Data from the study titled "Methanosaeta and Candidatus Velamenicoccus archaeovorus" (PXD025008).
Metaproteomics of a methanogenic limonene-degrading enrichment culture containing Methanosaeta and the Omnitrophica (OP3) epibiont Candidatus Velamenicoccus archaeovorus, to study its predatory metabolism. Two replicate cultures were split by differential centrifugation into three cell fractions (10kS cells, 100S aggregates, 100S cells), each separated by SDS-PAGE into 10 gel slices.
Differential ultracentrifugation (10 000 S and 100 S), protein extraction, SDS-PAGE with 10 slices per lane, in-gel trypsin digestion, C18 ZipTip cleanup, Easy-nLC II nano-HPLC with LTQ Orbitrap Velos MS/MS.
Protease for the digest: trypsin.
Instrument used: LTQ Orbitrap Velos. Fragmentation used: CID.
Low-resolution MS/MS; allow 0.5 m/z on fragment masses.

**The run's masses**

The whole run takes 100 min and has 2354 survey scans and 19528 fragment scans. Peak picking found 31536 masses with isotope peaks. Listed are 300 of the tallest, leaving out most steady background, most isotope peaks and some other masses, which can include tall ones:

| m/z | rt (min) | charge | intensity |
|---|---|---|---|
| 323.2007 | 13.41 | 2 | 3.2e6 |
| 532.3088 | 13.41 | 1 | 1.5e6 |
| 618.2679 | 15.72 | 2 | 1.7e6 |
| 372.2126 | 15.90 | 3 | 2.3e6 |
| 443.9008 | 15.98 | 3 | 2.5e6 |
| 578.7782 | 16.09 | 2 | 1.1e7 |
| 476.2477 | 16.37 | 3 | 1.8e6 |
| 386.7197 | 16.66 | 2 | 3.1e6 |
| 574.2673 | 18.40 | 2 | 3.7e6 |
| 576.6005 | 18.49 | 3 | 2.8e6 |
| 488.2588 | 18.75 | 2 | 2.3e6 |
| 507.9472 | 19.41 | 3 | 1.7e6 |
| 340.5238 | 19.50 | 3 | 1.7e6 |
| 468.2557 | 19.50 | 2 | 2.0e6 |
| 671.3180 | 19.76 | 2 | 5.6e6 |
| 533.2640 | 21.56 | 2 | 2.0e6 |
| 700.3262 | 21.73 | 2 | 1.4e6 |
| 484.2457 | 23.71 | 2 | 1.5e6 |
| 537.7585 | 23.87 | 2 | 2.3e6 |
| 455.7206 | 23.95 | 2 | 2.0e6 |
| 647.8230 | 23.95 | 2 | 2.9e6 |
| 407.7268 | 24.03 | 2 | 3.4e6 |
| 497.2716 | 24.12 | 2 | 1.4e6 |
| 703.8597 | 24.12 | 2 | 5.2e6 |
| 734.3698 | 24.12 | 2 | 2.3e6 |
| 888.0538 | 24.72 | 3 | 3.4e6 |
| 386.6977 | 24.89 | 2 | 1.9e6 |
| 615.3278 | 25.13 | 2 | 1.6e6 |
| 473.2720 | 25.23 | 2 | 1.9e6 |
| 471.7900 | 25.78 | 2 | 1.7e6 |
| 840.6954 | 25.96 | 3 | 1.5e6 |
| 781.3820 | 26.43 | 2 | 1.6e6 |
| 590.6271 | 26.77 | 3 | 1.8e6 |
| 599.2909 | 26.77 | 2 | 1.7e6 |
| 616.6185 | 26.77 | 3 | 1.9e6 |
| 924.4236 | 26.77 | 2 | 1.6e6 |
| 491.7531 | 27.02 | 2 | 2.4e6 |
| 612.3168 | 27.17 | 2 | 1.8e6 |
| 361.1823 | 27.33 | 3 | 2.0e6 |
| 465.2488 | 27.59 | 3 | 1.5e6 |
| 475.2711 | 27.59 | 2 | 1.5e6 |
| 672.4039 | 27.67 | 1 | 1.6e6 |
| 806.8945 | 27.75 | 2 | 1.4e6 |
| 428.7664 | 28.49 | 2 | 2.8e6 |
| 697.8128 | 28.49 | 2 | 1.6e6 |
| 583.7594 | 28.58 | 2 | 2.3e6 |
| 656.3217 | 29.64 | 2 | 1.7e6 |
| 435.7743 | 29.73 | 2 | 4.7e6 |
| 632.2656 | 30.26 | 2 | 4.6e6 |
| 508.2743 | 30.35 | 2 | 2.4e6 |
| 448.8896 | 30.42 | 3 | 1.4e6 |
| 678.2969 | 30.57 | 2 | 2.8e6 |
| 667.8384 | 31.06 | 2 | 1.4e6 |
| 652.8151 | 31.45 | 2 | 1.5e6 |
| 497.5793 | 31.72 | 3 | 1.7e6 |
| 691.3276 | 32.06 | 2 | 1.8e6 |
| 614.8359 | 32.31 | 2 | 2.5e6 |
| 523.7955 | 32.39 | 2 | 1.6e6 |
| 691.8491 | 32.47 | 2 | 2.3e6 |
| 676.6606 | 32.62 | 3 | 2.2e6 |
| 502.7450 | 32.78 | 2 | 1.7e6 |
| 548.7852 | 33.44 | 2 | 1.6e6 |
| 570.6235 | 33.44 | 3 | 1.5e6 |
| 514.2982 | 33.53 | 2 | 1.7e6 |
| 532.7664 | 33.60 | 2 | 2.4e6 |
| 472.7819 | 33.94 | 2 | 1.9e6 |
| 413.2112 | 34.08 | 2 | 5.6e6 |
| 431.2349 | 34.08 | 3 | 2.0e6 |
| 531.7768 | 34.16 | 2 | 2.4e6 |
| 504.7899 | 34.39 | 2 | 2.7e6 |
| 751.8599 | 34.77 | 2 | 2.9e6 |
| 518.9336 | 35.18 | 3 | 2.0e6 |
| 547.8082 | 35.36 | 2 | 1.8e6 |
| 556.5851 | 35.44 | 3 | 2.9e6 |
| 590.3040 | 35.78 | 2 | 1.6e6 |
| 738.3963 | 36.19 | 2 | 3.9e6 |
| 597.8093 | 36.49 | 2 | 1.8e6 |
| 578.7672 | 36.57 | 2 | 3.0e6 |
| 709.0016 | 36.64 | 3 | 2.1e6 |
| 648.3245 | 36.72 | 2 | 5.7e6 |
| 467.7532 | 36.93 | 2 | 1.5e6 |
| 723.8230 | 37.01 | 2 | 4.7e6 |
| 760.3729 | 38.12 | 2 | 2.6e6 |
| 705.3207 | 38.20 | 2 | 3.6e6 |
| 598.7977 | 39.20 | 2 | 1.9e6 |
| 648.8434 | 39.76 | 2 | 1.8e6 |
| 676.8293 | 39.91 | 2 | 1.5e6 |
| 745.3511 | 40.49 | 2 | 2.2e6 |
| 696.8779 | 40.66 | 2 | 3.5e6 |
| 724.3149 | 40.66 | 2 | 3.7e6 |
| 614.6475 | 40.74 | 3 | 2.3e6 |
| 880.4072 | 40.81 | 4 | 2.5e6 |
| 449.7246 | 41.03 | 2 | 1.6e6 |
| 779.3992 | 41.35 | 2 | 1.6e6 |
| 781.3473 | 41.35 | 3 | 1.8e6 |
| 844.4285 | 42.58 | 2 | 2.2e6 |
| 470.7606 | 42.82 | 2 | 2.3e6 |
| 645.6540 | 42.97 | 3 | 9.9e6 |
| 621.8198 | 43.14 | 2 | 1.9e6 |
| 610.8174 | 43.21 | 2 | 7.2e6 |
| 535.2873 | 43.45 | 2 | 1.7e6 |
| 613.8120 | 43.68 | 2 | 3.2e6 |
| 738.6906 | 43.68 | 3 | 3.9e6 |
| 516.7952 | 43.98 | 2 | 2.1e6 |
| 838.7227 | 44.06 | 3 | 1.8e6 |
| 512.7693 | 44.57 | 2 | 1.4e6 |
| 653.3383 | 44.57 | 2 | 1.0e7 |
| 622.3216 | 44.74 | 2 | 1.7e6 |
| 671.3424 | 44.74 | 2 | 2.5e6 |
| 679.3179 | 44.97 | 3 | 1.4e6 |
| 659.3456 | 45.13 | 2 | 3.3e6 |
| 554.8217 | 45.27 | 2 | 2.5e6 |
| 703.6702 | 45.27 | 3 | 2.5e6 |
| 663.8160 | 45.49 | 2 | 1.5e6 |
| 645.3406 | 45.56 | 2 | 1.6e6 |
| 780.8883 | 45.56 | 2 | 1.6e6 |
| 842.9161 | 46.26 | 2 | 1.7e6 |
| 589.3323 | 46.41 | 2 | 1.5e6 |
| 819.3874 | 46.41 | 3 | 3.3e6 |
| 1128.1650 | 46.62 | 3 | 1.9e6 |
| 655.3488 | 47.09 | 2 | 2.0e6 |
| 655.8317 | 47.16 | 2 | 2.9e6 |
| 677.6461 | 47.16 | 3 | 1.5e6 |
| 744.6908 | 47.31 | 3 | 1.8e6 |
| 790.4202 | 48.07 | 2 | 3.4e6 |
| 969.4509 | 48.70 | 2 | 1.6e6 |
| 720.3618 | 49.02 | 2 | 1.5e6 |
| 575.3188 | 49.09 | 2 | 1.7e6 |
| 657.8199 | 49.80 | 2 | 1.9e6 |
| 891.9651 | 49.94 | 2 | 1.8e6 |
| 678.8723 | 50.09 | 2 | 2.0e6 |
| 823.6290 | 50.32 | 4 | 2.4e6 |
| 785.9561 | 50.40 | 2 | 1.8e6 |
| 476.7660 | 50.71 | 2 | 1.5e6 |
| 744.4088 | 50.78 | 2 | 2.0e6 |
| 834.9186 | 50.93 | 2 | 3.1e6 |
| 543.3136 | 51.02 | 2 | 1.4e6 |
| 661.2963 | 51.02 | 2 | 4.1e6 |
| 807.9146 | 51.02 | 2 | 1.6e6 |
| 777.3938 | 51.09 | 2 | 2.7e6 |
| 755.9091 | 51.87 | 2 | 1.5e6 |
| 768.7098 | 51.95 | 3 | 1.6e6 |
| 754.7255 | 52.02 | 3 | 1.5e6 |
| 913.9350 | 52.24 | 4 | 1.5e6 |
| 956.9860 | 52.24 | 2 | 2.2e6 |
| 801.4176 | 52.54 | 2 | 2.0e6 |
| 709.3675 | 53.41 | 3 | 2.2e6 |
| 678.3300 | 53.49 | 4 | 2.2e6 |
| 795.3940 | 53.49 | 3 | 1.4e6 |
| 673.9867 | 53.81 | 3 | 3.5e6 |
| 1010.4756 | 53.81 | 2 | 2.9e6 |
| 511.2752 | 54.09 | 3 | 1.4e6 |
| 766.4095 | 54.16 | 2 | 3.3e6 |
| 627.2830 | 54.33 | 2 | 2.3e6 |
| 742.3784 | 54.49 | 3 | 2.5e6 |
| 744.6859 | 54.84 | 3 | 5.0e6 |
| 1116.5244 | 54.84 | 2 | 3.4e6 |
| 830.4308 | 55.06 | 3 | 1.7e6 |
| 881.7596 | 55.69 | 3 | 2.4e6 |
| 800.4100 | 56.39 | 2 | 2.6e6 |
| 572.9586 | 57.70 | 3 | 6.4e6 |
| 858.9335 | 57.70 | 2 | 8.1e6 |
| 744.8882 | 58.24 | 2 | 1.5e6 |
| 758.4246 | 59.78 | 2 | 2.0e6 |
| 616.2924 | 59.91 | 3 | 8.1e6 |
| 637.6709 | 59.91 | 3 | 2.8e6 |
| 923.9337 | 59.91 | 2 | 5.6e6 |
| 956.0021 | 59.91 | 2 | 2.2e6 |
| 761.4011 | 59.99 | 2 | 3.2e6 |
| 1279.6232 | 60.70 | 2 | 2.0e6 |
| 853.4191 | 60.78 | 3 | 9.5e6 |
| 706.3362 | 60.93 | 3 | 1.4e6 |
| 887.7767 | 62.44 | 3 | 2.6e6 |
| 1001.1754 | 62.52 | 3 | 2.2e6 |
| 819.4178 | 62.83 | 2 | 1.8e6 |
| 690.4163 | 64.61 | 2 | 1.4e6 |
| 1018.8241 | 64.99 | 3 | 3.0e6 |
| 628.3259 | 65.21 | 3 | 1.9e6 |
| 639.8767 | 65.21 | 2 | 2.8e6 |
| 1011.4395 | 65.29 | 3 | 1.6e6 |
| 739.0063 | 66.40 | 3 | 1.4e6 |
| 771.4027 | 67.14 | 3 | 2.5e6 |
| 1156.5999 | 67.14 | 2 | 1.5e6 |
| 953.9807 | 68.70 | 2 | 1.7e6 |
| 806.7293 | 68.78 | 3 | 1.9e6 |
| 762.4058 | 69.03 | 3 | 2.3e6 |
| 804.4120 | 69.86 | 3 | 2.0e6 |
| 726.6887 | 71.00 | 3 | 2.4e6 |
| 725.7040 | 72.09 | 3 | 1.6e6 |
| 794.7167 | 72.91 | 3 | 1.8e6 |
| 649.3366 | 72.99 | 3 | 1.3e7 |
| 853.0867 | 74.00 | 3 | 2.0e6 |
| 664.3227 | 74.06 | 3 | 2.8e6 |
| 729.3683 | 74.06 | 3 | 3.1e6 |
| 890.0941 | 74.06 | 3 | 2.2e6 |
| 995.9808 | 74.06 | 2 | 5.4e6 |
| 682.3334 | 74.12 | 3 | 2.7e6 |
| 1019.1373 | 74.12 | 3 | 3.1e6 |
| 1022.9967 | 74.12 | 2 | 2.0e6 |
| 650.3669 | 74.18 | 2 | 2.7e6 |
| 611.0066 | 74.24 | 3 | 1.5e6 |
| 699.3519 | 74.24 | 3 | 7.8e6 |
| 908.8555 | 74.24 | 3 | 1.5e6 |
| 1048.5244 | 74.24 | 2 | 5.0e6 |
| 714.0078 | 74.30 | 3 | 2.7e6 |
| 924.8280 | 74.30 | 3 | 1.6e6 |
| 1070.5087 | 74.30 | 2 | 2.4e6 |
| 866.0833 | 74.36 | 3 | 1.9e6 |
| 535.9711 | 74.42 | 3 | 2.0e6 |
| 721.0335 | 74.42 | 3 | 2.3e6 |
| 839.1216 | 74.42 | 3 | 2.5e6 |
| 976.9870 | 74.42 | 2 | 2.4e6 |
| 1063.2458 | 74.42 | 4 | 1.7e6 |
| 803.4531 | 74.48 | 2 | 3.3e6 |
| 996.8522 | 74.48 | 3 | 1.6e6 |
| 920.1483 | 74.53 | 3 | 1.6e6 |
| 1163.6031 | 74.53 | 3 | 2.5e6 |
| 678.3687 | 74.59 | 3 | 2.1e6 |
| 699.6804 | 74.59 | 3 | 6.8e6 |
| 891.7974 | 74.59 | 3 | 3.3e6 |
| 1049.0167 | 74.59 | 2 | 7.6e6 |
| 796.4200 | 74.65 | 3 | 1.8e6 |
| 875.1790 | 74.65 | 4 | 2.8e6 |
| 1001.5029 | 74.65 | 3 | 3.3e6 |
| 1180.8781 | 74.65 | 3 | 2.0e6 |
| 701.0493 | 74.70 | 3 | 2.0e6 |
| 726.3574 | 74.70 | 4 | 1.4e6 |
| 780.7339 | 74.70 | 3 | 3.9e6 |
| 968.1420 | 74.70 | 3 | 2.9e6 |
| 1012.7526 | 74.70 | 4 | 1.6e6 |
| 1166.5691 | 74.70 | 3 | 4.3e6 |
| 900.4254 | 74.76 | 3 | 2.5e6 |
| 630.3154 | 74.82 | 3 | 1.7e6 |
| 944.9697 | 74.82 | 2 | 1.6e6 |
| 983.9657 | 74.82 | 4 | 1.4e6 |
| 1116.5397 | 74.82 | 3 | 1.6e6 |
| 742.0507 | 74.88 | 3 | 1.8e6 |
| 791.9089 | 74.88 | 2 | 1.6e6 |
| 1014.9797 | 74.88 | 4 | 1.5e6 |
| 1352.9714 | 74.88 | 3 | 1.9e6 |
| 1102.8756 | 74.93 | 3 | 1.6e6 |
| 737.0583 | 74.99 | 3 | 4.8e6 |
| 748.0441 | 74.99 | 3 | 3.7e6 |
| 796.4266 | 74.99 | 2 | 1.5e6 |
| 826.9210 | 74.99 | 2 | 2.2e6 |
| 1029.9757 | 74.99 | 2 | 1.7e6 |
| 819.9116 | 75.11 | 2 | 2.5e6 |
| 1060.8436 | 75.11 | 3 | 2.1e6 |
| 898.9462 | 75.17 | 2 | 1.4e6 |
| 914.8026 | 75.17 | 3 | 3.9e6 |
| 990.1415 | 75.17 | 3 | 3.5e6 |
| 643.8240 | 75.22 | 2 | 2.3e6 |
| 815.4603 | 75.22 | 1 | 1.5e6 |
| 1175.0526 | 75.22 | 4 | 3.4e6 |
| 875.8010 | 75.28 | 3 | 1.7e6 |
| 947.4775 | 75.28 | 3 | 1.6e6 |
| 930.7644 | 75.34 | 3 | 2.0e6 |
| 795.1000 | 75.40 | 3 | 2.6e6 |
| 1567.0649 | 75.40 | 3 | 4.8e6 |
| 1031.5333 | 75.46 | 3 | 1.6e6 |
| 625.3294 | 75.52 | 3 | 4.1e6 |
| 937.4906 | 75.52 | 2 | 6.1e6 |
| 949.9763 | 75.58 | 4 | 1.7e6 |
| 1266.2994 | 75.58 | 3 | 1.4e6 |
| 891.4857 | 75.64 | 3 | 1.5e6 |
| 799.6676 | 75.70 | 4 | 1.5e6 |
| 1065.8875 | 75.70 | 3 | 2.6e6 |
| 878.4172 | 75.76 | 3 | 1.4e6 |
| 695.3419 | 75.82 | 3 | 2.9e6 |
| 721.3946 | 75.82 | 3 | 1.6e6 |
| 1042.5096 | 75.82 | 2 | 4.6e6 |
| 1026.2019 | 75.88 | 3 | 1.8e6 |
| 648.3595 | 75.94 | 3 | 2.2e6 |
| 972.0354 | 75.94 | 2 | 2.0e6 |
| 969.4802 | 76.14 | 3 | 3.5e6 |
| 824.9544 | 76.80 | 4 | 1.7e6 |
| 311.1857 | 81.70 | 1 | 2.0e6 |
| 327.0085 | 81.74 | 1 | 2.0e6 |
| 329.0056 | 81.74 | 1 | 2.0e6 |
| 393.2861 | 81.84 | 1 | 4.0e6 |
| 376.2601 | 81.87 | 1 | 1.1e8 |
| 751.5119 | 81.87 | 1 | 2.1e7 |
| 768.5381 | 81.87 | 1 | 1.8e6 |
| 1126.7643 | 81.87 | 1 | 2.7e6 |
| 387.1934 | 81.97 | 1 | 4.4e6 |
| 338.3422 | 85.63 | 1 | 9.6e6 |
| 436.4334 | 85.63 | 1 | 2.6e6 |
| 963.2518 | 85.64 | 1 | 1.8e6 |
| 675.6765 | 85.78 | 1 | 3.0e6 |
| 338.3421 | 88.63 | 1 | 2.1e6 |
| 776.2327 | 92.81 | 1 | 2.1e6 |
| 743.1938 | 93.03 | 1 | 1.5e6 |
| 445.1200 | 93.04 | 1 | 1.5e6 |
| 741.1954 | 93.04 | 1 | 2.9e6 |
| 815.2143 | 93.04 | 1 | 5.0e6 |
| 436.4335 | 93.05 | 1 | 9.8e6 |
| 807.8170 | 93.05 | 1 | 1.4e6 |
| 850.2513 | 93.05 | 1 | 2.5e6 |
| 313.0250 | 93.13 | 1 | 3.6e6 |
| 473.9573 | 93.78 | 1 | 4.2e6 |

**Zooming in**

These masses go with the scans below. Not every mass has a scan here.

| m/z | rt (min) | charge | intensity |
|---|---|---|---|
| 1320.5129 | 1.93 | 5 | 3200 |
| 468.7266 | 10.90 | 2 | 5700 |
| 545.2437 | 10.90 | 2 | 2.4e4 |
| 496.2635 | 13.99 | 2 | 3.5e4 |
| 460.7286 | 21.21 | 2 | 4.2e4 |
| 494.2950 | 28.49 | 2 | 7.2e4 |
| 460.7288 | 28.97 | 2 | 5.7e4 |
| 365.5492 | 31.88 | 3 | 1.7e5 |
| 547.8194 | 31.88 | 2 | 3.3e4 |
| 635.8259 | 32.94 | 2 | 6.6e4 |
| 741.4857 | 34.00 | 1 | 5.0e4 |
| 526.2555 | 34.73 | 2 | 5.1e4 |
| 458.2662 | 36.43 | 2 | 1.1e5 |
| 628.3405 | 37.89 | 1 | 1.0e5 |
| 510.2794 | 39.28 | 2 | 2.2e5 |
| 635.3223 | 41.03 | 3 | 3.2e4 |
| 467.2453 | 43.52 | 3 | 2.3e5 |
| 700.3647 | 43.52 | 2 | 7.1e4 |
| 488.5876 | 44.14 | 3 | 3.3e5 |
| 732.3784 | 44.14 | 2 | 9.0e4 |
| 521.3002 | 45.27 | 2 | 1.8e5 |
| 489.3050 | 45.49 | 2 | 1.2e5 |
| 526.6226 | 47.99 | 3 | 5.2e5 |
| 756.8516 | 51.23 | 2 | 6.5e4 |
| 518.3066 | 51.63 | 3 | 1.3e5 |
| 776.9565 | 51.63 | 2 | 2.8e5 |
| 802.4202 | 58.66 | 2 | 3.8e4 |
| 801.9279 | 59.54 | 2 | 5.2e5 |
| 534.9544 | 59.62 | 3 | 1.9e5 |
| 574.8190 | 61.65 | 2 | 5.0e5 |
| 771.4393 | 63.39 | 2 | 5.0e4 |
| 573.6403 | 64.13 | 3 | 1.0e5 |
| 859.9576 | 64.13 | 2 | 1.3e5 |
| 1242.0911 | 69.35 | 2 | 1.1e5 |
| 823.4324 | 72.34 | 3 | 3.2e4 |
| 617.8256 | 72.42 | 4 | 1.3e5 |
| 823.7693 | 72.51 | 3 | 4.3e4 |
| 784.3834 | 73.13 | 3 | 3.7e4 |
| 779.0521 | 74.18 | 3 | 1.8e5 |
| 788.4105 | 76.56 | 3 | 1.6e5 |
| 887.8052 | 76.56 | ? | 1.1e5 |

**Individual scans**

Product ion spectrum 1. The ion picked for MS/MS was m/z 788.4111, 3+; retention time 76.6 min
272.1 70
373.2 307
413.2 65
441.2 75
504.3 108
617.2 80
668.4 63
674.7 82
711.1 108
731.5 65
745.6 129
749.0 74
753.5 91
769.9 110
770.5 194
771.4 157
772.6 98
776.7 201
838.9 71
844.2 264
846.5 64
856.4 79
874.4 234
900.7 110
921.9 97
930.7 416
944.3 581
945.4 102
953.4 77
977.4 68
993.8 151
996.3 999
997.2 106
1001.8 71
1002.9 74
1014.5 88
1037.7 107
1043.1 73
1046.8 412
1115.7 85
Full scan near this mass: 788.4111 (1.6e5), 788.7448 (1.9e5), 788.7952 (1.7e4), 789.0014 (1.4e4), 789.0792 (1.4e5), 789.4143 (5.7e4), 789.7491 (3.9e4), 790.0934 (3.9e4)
Plausible peptides:
  EMVVSILELTTTTAQEIMTPR | confident, 99%
Assigned peaks:
ion	m/z
y2	272.1
y3	373.2
b4-18	441.2
y4	504.3
y5	617.2
b14^2	745.6
y7-18	856.4
y7	874.4
y16-18^2	900.7
b17^2	930.7
y17-18^2	944.3
y17^2	953.4
b18^2	996.3
y18^2	1002.9
b9	1014.5
b19-18^2	1037.7
y19-18^2	1043.1
b19^2	1046.8
b10	1115.7

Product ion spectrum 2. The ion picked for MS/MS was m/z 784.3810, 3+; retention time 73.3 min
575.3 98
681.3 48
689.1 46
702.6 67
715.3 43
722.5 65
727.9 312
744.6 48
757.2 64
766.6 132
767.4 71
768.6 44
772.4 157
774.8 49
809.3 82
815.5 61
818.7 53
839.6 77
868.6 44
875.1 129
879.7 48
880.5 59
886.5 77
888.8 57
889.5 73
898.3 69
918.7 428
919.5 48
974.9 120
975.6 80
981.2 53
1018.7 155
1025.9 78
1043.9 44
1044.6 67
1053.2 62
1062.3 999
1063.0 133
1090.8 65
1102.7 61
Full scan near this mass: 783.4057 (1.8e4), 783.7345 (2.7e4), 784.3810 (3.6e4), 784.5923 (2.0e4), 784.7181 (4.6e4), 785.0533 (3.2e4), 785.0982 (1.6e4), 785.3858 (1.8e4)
Plausible peptides:
  DISSLSAEELLDRLSM(ox)PSSER | confident, 99%
Assigned peaks:
ion	m/z
y5	575.3
y6	722.5
b14^2	772.4
y7	809.3
b15^2	815.5
y14^2	839.6
y15^2	875.1
y16^2	918.7
y17^2	974.9
b18^2	981.2
y18^2	1018.7
y19^2	1062.3

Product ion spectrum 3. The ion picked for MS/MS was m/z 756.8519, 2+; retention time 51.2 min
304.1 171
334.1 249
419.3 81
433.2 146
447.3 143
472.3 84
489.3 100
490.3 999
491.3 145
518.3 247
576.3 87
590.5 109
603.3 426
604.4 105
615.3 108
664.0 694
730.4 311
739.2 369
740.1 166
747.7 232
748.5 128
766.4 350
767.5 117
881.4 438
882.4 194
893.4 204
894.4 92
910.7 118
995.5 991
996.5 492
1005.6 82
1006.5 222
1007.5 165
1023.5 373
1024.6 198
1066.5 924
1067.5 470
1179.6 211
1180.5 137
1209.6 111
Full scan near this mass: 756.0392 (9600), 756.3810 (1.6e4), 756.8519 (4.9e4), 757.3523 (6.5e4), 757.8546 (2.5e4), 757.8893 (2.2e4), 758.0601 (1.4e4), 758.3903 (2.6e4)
Plausible peptides:
  GEFLANDYLGEER | confident, 99%
Assigned peaks:
ion	m/z
y2	304.1
b3	334.1
a4	419.3
y3	433.2
b4	447.3
y4-18	472.3
y8-18^2	489.3
y4	490.3
y4+i	491.3
b5	518.3
y10^2	590.5
y5	603.3
y5+i	604.4
b6-17	615.3
y11^2	664.0
prec-18^2	747.7
y6	766.4
y6+i	767.5
y7	881.4
y7+i	882.4
b8-17	893.4
b8-17+i	894.4
y8	995.5
y8+i	996.5
b9-17	1006.5
b9-17+i	1007.5
b9	1023.5
b9+i	1024.6
y9	1066.5
y9+i	1067.5
y10	1179.6
y10+i	1180.5
b11	1209.6

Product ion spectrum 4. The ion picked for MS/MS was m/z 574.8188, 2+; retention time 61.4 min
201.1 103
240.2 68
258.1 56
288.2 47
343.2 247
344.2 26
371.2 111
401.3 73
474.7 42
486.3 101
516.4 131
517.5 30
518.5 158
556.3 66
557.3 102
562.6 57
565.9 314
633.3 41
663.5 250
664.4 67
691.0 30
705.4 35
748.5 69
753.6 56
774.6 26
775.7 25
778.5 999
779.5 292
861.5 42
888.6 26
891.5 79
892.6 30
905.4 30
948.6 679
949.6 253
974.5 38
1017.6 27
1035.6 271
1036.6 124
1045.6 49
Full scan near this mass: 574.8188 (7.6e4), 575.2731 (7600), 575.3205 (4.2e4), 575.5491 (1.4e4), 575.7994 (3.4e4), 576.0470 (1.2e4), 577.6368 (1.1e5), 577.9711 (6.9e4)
Plausible peptides:
  ISGIDFDIIR | confident, 99%
Assigned peaks:
ion	m/z
b2	201.1
b3-18	240.2
b3	258.1
y2	288.2
a4	343.2
b4	371.2
y3	401.3
b5	486.3
y4	516.4
y4+i	517.5
y9^2	518.5
prec-18^2	565.9
b6	633.3
y5	663.5
y5+i	664.4
b7	748.5
y6	778.5
y6+i	779.5
b8	861.5
y7	891.5
y7+i	892.6
y8	948.6
y8+i	949.6
b9	974.5
y9-18	1017.6
y9	1035.6
y9+i	1036.6

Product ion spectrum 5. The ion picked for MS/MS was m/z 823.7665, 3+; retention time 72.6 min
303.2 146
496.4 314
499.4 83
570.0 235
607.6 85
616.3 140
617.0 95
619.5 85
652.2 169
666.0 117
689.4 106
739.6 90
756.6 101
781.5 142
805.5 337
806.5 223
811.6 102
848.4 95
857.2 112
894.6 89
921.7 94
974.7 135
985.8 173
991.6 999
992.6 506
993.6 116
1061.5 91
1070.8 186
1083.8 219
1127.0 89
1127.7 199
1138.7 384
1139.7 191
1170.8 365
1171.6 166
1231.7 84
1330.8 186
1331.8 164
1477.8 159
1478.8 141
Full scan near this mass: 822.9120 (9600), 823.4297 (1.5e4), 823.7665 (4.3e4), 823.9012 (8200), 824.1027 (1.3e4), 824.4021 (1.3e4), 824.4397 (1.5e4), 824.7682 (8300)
Plausible peptides:
  KSLGLQEAFQEVFPIESFDKR as its M+1 isotope | confident, 99%
Assigned peaks:
ion	m/z
y2	303.2
y8^2	496.4
b5	499.4
y9^2	570.0
b11-18^2	607.6
b11^2	616.3
y10^2	619.5
b12^2	666.0
b13^2	739.6
b7	756.6
y6	781.5
y14^2	857.2
y7	894.6
y15^2	921.7
b9	974.7
y16^2	985.8
y8	991.6
y8+i	992.6
y18^2	1070.8
b19^2	1083.8
y19^2	1127.0
y9	1138.7
y9+i	1139.7
y20^2	1170.8
b11	1231.7
b12	1330.8
b12+i	1331.8
b13	1477.8
b13+i	1478.8

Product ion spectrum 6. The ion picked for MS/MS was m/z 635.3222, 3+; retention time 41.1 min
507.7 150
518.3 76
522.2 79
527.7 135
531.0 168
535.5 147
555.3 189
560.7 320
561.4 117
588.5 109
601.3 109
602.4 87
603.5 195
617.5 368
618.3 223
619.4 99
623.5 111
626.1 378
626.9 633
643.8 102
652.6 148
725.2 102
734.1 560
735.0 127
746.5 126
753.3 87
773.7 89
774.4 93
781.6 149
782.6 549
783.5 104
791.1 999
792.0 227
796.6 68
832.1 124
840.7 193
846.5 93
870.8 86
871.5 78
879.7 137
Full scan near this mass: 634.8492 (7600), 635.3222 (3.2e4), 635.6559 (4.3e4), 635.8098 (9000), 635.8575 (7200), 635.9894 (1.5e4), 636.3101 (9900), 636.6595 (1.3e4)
Plausible peptides:
  (pyro)-QIVNYQDKWEENKVK | confident, 99%
Assigned peaks:
ion	m/z
y8^2	531.0
y13^3	560.7
y9^2	588.5
b5	601.3
y5	617.5
y10^2	652.6
y11^2	734.1
y6	746.5
y12^2	791.1
y13^2	840.7
b14^2	879.7

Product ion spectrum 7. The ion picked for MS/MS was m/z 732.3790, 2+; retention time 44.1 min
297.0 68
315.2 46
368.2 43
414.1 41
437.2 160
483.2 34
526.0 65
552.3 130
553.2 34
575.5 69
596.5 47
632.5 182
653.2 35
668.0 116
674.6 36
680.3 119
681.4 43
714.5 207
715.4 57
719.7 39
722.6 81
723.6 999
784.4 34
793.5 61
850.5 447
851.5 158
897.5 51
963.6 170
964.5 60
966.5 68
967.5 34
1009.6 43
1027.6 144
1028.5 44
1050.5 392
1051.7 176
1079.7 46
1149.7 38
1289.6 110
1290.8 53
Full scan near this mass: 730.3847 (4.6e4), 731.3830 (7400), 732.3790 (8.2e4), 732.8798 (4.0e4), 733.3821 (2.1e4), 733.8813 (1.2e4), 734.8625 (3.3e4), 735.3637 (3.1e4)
Plausible peptides:
  EANVSLGLKDFDR | confident, 99%
Assigned peaks:
ion	m/z
b3-18	297.0
b3	315.2
b4	414.1
y3	437.2
b5-18	483.2
y9^2	526.0
y4	552.3
y4+i	553.2
y10^2	575.5
b6-18	596.5
y11^2	632.5
b7-18	653.2
y12^2	668.0
y5	680.3
y5+i	681.4
prec-18^2	723.6
b8	784.4
y6	793.5
y7	850.5
y7+i	851.5
y8	963.6
y8+i	964.5
b10-18	1009.6
b10	1027.6
b10+i	1028.5
y9	1050.5
y9+i	1051.7
y10	1149.7
b12	1289.6
b12+i	1290.8

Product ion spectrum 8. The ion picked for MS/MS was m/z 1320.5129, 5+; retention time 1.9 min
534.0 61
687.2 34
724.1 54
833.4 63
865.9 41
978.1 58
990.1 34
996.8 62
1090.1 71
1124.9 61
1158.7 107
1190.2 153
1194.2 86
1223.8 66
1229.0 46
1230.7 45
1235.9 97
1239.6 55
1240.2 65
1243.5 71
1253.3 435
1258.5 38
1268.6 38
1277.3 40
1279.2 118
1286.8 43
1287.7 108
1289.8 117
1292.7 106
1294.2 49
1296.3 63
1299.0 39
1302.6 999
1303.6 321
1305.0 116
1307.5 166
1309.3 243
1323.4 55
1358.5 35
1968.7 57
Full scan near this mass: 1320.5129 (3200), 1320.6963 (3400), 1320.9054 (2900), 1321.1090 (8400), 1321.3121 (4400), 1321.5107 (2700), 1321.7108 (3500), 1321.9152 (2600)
Plausible peptides: unknown

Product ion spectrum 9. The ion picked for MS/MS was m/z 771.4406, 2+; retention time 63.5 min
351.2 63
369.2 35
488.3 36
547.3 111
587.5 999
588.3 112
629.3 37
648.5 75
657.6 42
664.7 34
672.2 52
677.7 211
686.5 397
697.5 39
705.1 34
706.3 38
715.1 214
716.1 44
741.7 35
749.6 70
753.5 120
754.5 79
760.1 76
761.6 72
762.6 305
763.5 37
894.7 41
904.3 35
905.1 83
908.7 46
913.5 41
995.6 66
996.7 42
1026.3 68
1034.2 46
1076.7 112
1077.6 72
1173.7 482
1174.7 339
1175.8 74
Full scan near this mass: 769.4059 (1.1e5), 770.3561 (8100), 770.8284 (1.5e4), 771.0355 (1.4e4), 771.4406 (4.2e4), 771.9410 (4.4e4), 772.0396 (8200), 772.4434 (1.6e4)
Plausible peptides:
  IGPTPPAFLTPGVFK | confident, 99%
Assigned peaks:
ion	m/z
b4-18	351.2
b4	369.2
y5	547.3
y11^2	587.5
y6	648.5
y13-18^2	677.7
y13^2	686.5
y14^2	715.1
a8	753.5
y7	761.6
prec-18^2	762.6
y8	908.7
b10	995.6
b10+i	996.7
y10	1076.7
y10+i	1077.6
y11	1173.7
y11+i	1174.7

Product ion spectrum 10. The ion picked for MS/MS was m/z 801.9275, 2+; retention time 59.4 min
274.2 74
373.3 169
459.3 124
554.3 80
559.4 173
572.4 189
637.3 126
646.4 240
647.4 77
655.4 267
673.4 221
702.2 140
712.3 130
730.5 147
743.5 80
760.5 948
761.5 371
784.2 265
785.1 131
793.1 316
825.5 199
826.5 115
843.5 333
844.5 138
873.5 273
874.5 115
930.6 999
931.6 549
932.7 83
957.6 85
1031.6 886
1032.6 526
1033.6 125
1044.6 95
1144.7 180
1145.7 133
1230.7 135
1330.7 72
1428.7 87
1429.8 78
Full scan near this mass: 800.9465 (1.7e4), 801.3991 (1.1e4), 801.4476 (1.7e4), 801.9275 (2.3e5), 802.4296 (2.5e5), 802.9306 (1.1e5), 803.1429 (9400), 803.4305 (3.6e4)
Plausible peptides:
  LSEELTGINSWVVR | confident, 99%
Assigned peaks:
ion	m/z
y2	274.2
y3	373.3
b4	459.3
b5-18	554.3
y4	559.4
b5	572.4
y11^2	637.3
y5	646.4
y5+i	647.4
b6-18	655.4
b6	673.4
y12^2	702.2
b7-18	712.3
b7	730.5
y6-17	743.5
y6	760.5
y6+i	761.5
prec-18^2	793.1
b8-18	825.5
b8-18+i	826.5
b8	843.5
b8+i	844.5
y7	873.5
y7+i	874.5
y8	930.6
y8+i	931.6
b9	957.6
y9	1031.6
y9+i	1032.6
b10	1044.6
y10	1144.7
y10+i	1145.7
b11	1230.7
b13	1428.7
b13+i	1429.8

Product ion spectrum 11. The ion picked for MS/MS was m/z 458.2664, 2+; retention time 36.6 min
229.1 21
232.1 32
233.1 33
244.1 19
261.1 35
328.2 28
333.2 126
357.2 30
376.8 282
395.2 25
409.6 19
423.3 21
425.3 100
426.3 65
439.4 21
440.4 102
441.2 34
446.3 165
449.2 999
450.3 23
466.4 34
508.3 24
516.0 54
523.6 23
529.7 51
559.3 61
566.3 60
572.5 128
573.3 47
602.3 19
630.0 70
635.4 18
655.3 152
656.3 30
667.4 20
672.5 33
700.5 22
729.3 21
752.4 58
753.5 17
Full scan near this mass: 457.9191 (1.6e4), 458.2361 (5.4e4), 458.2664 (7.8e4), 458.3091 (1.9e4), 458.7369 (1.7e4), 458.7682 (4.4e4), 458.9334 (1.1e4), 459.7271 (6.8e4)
Plausible peptides:
  QDLLLTGR | confident, 98%
Assigned peaks:
ion	m/z
y2	232.1
b2	244.1
y3	333.2
b3	357.2
y4	446.3
prec-18^2	449.2
y5	559.3
b5-17	566.3
y6-17	655.3
y6-17+i	656.3
b6-17	667.4
y6	672.5

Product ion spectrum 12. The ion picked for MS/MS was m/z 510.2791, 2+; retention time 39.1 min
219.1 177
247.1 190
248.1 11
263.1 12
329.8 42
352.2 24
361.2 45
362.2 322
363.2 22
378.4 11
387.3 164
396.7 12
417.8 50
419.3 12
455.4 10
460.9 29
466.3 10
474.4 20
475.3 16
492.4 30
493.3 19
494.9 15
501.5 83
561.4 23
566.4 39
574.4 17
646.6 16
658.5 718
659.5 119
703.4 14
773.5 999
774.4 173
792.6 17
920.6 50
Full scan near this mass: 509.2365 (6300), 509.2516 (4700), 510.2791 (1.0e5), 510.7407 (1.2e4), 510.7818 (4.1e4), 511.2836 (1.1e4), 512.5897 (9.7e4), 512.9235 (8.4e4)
Plausible peptides:
  VFDPSLSVR | confident, 99%
Assigned peaks:
ion	m/z
a2	219.1
b2	247.1
y6^2	329.8
y3	361.2
b3	362.2
b3+i	363.2
y7^2	387.3
y8^2	460.9
prec-18^2	501.5
y5	561.4
y6	658.5
y7	773.5
y7+i	774.4
y8	920.6

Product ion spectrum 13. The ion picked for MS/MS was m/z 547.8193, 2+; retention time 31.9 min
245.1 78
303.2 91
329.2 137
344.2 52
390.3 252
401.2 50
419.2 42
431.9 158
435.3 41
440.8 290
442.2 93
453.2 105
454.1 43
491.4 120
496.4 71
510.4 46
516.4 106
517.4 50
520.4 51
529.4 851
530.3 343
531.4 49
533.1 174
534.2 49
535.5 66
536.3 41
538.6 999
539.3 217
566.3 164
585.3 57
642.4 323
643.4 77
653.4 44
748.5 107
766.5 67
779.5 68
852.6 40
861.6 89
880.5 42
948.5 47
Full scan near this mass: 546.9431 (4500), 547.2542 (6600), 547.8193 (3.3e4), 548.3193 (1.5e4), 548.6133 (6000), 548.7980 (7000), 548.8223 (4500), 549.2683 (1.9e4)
Plausible peptides:
  LTTHISLPGR | confident, 99%
Assigned peaks:
ion	m/z
y3	329.2
y7^2	390.3
y8-18^2	431.9
b4-18	435.3
y8^2	440.8
y4	442.2
b4	453.2
b4+i	454.1
y9^2	491.4
y5	529.4
y5+i	530.3
prec-18^2	538.6
b5	566.3
y6	642.4
y6+i	643.4
b6	653.4
b7-18	748.5
b7	766.5
y7	779.5
y8	880.5

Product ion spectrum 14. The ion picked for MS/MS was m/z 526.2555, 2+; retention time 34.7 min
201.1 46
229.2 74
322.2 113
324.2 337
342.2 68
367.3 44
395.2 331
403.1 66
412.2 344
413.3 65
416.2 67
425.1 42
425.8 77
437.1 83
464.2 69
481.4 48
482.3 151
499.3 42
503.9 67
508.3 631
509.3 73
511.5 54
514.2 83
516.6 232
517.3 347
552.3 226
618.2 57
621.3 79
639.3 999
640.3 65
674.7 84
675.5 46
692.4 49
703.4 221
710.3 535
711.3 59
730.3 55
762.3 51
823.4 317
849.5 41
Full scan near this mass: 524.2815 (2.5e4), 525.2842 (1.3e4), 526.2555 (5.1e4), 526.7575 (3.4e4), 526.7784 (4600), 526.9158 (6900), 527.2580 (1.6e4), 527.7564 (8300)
Plausible peptides:
  EVLASDDFR | confident, 99%
Assigned peaks:
ion	m/z
a2	201.1
b2	229.2
y2	322.2
b3-18	324.2
b3	342.2
b4-18	395.2
y7^2	412.2
b4	413.3
y3	437.1
b5-18	482.3
prec-18^2	517.3
y4	552.3
y5-18	621.3
y5	639.3
y5+i	640.3
y6-18	692.4
y6	710.3
y6+i	711.3
b7	730.3
y7	823.4

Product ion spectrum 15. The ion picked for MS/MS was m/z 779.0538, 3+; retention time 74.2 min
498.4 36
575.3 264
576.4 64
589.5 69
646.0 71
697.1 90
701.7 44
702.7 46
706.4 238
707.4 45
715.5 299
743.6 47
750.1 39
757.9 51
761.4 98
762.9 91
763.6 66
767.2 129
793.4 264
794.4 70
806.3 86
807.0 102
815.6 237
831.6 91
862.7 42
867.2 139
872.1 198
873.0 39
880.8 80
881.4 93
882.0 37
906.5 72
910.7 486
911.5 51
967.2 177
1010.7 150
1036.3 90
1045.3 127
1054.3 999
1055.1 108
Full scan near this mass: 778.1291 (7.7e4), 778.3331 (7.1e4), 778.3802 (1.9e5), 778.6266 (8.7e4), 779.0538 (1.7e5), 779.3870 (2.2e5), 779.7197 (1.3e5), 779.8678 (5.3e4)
Against scan 2, the neutral mass is about 15.98 Da lighter. Shared peaks include scan 2's b15^2 and y5. Shifted by that mass, divided by the ion's charge: that scan's y6 to 706.4, y7 to 793.4, y14^2 to 831.6, y15^2 to 867.2, y16^2 to 910.7.
Plausible peptides:
  DISSLSAEELLDRLSMPSSER | confident, 99%
Assigned peaks:
ion	m/z
y5	575.3
y5+i	576.4
y10^2	589.5
y11^2	646.0
y6	706.4
y6+i	707.4
b13^2	715.5
y13-18^2	757.9
y13^2	767.2
y7	793.4
y7+i	794.4
b15^2	815.6
y14^2	831.6
y15^2	867.2
b16-18^2	872.1
b16^2	881.4
y8	906.5
y16^2	910.7
y17^2	967.2
y18^2	1010.7
y19^2	1054.3

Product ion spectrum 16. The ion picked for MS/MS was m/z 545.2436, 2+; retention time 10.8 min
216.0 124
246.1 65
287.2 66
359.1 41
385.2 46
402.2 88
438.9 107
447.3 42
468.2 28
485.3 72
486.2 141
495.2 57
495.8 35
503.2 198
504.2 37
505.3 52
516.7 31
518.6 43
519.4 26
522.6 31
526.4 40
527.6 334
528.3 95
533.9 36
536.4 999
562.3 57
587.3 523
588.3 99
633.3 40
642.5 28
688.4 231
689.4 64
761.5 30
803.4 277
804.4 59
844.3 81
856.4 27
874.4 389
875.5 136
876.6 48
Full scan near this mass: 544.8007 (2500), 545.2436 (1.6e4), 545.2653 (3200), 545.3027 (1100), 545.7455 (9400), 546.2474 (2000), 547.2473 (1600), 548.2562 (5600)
Plausible peptides:
  TNADTPEDAR | confident, 99%
Assigned peaks:
ion	m/z
b2	216.0
y2	246.1
b3	287.2
b4-17	385.2
b4	402.2
b5-18	485.3
b5-17	486.2
b5	503.2
b5+i	504.2
prec-18^2	536.4
y5	587.3
y5+i	588.3
y6	688.4
y6+i	689.4
y7	803.4
y7+i	804.4
b8	844.3
y8-18	856.4
y8	874.4
y8+i	875.5

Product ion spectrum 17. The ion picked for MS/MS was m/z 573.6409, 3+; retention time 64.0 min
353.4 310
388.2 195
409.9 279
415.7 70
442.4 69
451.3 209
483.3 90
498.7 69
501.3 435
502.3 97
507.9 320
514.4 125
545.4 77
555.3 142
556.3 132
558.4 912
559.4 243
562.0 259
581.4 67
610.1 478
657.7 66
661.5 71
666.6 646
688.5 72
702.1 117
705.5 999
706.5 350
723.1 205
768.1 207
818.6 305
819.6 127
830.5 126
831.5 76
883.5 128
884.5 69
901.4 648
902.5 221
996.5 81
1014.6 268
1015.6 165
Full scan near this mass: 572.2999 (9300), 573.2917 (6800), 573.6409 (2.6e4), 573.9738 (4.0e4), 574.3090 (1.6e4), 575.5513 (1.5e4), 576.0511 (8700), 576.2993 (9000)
Plausible peptides:
  GGSDAIGSNAAIFGILQK | fairly confident, 90%
Assigned peaks:
ion	m/z
y6^2	353.4
b5 or y3	388.2
y7^2	409.9
b10^2	415.7
b11-18^2	442.4
b11^2	451.3
b6-18	483.3
b6	501.3
b6+i	502.3
b12^2	507.9
y5	558.4
y5+i	559.4
y12^2 or b14^2	610.1
y13^2 or b15^2	666.6
y6-17	688.5
y14^2	702.1
y6	705.5
y6+i	706.5
b16^2	723.1
y7	818.6
y7+i	819.6
b10	830.5
b11-18	883.5
b11	901.4
b11+i	902.5
b12-18	996.5
b12	1014.6
b12+i	1015.6

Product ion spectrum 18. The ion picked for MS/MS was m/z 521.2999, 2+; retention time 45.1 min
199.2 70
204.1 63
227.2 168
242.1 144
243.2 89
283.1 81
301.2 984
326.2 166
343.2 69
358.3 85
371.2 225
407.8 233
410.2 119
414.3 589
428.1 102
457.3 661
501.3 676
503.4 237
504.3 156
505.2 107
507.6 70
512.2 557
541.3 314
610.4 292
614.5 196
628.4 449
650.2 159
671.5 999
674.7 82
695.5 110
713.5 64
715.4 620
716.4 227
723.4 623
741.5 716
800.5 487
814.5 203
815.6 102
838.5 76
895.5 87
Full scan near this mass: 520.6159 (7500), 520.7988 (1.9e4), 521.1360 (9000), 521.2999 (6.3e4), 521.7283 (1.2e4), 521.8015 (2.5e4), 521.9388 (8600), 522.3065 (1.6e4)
Plausible peptides:
  GALEGLSLPGK | confident, 99%
Assigned peaks:
ion	m/z
y2	204.1
b3	242.1
y3	301.2
a4	343.2
b4	371.2
b5-18	410.2
y4	414.3
b5	428.1
y9^2	457.3
y5	501.3
prec-18^2	512.2
b6	541.3
b7-18	610.4
y6	614.5
b7	628.4
y7	671.5
a8	713.5
b8-18	723.4
b8	741.5
y8	800.5
b9	838.5
b10	895.5

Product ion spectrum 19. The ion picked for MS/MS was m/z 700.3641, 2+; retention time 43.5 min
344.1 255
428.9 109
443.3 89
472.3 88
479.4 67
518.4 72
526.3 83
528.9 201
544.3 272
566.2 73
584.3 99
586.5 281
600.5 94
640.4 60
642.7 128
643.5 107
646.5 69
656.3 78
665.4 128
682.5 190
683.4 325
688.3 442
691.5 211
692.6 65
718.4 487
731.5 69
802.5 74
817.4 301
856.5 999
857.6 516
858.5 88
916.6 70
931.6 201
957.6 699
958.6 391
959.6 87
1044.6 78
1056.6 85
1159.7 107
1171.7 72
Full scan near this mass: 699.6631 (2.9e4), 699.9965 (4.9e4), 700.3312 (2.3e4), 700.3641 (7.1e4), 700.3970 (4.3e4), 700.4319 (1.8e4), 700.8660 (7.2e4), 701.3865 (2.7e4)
Plausible peptides:
  DLDVTPLQAYHK | confident, 99%
Assigned peaks:
ion	m/z
b3	344.1
y7^2	428.9
b4	443.3
y8^2	479.4
y4	518.4
b5-18	526.3
y9^2	528.9
b5	544.3
y10^2	586.5
y11^2	642.7
y5	646.5
prec-18^2	691.5
y7	856.5
y7+i	857.6
y8	957.6
y8+i	958.6
y9	1056.6
y10	1171.7

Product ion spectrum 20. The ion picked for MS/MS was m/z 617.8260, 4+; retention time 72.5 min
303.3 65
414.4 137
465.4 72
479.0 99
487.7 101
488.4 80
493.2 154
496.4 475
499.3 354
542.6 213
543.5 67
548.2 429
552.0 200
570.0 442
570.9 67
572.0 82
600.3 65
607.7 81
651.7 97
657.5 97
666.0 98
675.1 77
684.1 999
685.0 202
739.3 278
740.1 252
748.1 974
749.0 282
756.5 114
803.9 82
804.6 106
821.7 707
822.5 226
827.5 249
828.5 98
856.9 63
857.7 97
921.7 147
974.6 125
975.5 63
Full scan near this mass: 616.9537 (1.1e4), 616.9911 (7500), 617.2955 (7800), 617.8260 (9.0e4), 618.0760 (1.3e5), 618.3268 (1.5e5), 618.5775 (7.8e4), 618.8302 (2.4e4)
Plausible peptides:
  KSLGLQEAFQEVFPIESFDKR | fairly confident, 90%
Assigned peaks:
ion	m/z
y2	303.3
b8^2	414.4
y8^2	496.4
b5 or y12^3	499.3
y13^3	548.2
b10^2	552.0
y9^2	570.0
y14^3	572.0
b12^2	666.0
y11-18^2	675.1
y11^2	684.1
y12^2	748.1
b7	756.5
y13^2	821.7
b8	827.5
b8+i	828.5
y14^2	856.9
y15^2	921.7
b9	974.6
b9+i	975.5

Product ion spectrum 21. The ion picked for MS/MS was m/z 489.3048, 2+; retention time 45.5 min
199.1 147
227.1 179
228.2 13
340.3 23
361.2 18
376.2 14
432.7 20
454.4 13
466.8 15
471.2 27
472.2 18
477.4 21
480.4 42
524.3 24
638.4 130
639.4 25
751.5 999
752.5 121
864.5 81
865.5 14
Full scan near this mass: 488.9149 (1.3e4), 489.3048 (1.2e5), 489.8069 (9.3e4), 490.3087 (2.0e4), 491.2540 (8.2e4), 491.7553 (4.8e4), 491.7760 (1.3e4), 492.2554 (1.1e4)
Plausible peptides:
  ILLNYTLK | confident, 99%
Assigned peaks:
ion	m/z
a2	199.1
b2	227.1
b3	340.3
y3	361.2
b4	454.4
prec-18^2	480.4
y4	524.3
y5	638.4
y5+i	639.4
y6	751.5
y6+i	752.5
y7	864.5
y7+i	865.5

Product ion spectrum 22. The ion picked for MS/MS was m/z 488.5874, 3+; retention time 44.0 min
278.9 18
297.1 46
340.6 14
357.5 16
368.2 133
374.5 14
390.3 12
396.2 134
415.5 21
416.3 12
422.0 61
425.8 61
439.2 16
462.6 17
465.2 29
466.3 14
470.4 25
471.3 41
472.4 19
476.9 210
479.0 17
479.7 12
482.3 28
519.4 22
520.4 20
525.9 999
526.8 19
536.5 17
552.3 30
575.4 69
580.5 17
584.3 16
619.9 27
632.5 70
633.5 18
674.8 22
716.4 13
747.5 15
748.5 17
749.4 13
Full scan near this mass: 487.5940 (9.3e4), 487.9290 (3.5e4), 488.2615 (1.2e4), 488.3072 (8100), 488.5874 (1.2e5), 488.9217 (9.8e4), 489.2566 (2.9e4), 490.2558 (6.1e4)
Same neutral mass as scan 7, at another charge and at about the same time. Recurring here: that scan's y4, y9^2, y10^2 and y11^2.
Plausible peptides:
  EANVSLGLKDFDR | confident, 99%
Assigned peaks:
ion	m/z
b3-18	297.1
b4-18	396.2
y7^2	425.8
y8^2	482.3
y9^2	525.9
y4	552.3
y10^2	575.4
y11^2	632.5

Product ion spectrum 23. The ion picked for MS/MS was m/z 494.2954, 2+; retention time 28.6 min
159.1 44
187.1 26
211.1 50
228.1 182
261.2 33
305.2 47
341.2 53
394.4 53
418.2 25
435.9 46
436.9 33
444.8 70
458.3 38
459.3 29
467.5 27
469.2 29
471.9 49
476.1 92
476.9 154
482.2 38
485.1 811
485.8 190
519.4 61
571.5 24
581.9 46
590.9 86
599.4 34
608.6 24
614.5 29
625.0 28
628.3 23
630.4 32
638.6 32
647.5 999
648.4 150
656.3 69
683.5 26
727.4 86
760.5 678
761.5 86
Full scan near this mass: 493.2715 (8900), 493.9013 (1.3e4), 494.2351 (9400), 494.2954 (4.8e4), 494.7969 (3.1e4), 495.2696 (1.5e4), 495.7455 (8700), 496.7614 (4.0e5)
Plausible peptides:
  VQIQTLTGK | confident, 99%
Assigned peaks:
ion	m/z
y2-17	187.1
b2-17	211.1
b2	228.1
y3	305.2
b3	341.2
y4	418.2
y8^2	444.8
b4	469.2
prec-18^2	485.1
y5	519.4
y6-17	630.4
y6	647.5
y6+i	648.4
b6	683.5
y7	760.5
y7+i	761.5

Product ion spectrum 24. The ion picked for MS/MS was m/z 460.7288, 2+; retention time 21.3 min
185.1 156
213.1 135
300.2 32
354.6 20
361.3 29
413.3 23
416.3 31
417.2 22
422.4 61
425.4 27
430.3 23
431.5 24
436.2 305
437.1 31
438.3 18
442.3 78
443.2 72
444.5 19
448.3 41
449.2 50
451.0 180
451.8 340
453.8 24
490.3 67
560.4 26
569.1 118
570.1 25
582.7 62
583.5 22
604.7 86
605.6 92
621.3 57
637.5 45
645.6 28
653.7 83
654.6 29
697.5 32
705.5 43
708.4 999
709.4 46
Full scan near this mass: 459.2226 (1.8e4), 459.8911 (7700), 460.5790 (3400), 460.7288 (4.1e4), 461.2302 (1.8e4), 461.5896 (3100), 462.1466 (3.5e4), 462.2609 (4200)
Plausible peptides:
  VISMEEGR | confident, 98%
Assigned peaks:
ion	m/z
a2	185.1
b2	213.1
b3	300.2
y3	361.3
b4-18	413.3
prec-18^2	451.8
y4	490.3
b5	560.4
y5	621.3
y6	708.4
y6+i	709.4

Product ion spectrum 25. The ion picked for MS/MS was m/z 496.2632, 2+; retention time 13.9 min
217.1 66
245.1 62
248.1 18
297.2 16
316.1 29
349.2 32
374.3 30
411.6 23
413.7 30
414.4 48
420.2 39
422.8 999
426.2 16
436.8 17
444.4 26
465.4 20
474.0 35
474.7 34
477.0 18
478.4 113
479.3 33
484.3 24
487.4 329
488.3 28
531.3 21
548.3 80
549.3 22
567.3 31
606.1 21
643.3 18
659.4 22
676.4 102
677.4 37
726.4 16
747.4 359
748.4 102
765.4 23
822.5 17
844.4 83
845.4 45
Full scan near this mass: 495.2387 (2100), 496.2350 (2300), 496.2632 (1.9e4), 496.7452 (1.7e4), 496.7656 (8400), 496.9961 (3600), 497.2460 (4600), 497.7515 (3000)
Plausible peptides:
  FPAQQATTK | confident, 99%
Assigned peaks:
ion	m/z
a2	217.1
b2	245.1
y2	248.1
b3	316.1
y3	349.2
y7^2	374.3
y4	420.2
y8^2	422.8
b4-18	426.2
prec-18^2	487.4
y5-17	531.3
y5	548.3
y5+i	549.3
b6	643.3
y6-17	659.4
y6	676.4
y6+i	677.4
y7	747.4
y7+i	748.4
y8	844.4
b8	845.4

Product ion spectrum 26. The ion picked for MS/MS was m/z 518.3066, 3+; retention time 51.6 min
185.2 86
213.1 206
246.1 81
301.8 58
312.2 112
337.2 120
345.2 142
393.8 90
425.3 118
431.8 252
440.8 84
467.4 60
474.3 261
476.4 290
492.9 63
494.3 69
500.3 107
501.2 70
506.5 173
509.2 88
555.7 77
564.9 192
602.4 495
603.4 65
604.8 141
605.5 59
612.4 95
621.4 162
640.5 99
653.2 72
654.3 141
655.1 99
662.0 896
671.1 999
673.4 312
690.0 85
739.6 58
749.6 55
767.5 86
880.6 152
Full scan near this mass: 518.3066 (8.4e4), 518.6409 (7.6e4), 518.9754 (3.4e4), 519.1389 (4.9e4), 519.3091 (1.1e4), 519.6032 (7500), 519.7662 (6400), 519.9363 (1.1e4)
Plausible peptides:
  IVVLSGPTIAQEVAR | confident, 99%
Assigned peaks:
ion	m/z
a2	185.2
b2	213.1
y2	246.1
y5^2	301.8
b3	312.2
y6^2	337.2
y3	345.2
y7^2	393.8
b4	425.3
b9-18^2	431.8
b9^2	440.8
b10-18^2	467.4
y4	474.3
b10^2	476.4
y9^2	492.9
b5-18	494.3
y11-18^2	555.7
y11^2	564.9
y5	602.4
y5+i	603.4
b12^2	604.8
y12-18^2	612.4
y12^2	621.4
b13^2	654.3
y13-18^2	662.0
y13^2	671.1
y6	673.4
b14^2	690.0
b8-18	749.6
b8	767.5
b9	880.6

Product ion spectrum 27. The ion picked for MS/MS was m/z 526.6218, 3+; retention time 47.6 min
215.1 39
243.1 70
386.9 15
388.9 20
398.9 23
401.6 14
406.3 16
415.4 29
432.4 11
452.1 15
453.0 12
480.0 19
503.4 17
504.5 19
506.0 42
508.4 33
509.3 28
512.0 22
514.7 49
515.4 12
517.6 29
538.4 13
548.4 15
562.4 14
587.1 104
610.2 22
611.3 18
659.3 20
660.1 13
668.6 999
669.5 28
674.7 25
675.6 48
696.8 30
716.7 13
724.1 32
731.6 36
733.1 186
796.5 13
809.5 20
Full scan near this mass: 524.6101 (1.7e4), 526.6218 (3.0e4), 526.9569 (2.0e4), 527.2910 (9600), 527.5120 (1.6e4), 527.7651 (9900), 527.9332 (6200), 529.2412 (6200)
Plausible peptides: unidentified

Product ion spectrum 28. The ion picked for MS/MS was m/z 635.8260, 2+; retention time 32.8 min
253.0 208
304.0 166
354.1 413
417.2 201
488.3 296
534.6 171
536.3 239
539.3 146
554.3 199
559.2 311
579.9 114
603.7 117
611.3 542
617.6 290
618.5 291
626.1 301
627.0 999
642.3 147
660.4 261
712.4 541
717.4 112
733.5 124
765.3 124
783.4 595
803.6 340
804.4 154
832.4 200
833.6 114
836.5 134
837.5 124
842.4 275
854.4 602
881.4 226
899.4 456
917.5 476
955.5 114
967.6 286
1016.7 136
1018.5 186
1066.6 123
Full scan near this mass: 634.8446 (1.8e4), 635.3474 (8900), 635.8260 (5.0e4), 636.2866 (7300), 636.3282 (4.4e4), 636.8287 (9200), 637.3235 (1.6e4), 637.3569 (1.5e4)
Plausible peptides:
  GM(ox)VLAATGSITPH | confident, 99%
Assigned peaks:
ion	m/z
y2	253.0
b3	304.0
y3	354.1
b4	417.2
b5	488.3
y5-18	536.3
y5	554.3
b6	559.2
y6	611.3
prec-18^2	627.0
b7-18	642.3
b7	660.4
y7	712.4
b8	717.4
y8	783.4
b9	804.4
y9	854.4
b10-18	899.4
b10	917.5
y10	967.6
b11	1018.5
y11	1066.6

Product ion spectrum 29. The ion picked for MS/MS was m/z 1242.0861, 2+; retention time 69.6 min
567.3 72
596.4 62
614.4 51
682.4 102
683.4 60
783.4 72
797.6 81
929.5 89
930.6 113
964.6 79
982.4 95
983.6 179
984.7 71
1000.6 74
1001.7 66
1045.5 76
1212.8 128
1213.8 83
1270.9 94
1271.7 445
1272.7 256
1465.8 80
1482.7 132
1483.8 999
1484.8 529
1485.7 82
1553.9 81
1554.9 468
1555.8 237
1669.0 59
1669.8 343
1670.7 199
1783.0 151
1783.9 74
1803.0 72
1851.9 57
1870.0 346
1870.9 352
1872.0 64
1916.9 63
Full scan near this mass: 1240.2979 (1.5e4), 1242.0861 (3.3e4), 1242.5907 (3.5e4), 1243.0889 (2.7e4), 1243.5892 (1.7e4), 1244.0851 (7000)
Plausible peptides:
  WLNTVSLDAPDPEDFTN(deam)GTYVK | confident, 98%
Assigned peaks:
ion	m/z
y5	567.3
b5-18	596.4
b5	614.4
y6	682.4
y7	783.4
b7-17	797.6
b8	929.5
y8	930.6
b9-18	982.4
b9-17	983.6
b9-17+i	984.7
b9	1000.6
y9	1045.5
b11	1212.8
b11+i	1213.8
y11	1271.7
y11+i	1272.7
y13-18	1465.8
y13	1483.8
y13+i	1484.8
b14	1553.9
y14	1554.9
y14+i	1555.8
y15	1669.8
y15+i	1670.7
y16	1783.0
y17-18	1851.9
y17	1870.0
y17+i	1870.9
b17	1916.9

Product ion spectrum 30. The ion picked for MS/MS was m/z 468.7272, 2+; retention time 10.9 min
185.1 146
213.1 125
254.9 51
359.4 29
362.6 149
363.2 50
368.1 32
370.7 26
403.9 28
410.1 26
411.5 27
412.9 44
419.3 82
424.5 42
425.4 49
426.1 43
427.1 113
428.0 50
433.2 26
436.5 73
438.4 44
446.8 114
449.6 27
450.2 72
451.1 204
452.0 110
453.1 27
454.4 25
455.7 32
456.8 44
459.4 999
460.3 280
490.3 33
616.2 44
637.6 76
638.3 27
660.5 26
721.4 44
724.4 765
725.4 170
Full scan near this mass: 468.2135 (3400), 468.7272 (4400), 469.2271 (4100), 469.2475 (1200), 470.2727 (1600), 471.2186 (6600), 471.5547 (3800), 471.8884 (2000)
Relative to scan 24, the neutral mass is about 16.00 Da heavier. Recurring here: that scan's b2 and y4. Shifted by that mass: scan 24's y6 to 724.4.
Plausible peptides:
  VISM(ox)EEGR | fairly confident, 90%
Assigned peaks:
ion	m/z
a2	185.1
b2	213.1
y6^2	362.6
y7^2 or a4	419.3
prec-18^2	459.4
y4	490.3
y6	724.4
y6+i	725.4

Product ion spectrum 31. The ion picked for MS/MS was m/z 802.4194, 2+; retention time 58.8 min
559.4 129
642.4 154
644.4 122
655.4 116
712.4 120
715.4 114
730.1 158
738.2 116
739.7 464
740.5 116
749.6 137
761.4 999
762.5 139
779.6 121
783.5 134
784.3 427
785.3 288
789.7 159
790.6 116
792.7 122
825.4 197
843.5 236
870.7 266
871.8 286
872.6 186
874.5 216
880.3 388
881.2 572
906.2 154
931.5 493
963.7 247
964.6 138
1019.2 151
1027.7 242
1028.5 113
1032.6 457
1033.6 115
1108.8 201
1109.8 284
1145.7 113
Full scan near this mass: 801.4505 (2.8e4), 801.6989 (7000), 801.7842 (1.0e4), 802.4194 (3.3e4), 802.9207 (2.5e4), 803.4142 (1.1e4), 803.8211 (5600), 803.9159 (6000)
Plausible peptides:
  LSEELTGIN(deam)SWVVR | fairly confident, 85%
  anything else | doubtful, 15%
Assigned peaks:
ion	m/z
y4	559.4
b6-18	655.4
b7-18	712.4
y6	761.4
y6+i	762.5
b8-18	825.4
b8	843.5
y7	874.5
y8	931.5
y9	1032.6
y9+i	1033.6
y10	1145.7

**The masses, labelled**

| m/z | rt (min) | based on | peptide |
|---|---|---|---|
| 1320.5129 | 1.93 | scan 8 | unknown |
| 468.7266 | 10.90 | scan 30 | VISM(ox)EEGR |
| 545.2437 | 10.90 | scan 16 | TNADTPEDAR |
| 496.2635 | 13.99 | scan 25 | FPAQQATTK |
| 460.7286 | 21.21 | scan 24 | VISMEEGR |
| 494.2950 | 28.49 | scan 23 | VQIQTLTGK |
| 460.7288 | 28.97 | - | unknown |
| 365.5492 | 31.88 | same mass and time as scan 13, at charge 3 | LTTHISLPGR |
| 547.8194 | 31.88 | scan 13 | LTTHISLPGR |
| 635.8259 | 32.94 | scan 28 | GM(ox)VLAATGSITPH |
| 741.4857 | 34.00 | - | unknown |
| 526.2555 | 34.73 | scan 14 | EVLASDDFR |
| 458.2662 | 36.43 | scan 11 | QDLLLTGR |
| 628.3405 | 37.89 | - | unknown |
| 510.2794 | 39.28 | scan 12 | VFDPSLSVR |
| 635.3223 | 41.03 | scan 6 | (pyro)-QIVNYQDKWEENKVK |
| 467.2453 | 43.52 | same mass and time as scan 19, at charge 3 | DLDVTPLQAYHK |
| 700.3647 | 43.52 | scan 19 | DLDVTPLQAYHK |
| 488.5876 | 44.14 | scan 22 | EANVSLGLKDFDR |
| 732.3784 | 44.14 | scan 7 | EANVSLGLKDFDR |
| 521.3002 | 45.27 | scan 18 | GALEGLSLPGK |
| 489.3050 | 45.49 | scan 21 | ILLNYTLK |
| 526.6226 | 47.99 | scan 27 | unknown |
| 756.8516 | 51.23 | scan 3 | GEFLANDYLGEER |
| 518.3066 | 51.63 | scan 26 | IVVLSGPTIAQEVAR |
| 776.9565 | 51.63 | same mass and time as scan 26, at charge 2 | IVVLSGPTIAQEVAR |
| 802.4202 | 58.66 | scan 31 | LSEELTGIN(deam)SWVVR |
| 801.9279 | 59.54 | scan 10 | LSEELTGINSWVVR |
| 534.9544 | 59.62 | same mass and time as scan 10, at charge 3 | LSEELTGINSWVVR |
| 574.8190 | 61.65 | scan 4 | ISGIDFDIIR |
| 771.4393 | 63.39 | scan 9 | IGPTPPAFLTPGVFK |
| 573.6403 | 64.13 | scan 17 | GGSDAIGSNAAIFGILQK |
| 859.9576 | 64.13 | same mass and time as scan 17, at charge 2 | GGSDAIGSNAAIFGILQK |
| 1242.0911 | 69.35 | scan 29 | WLNTVSLDAPDPEDFTN(deam)GTYVK |
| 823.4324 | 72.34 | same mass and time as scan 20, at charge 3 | KSLGLQEAFQEVFPIESFDKR |
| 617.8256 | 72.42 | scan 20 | KSLGLQEAFQEVFPIESFDKR |
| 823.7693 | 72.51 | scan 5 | KSLGLQEAFQEVFPIESFDKR as its M+1 isotope |
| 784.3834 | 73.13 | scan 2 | DISSLSAEELLDRLSM(ox)PSSER |
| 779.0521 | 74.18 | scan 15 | DISSLSAEELLDRLSMPSSER |
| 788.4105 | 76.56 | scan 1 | EMVVSILELTTTTAQEIMTPR |
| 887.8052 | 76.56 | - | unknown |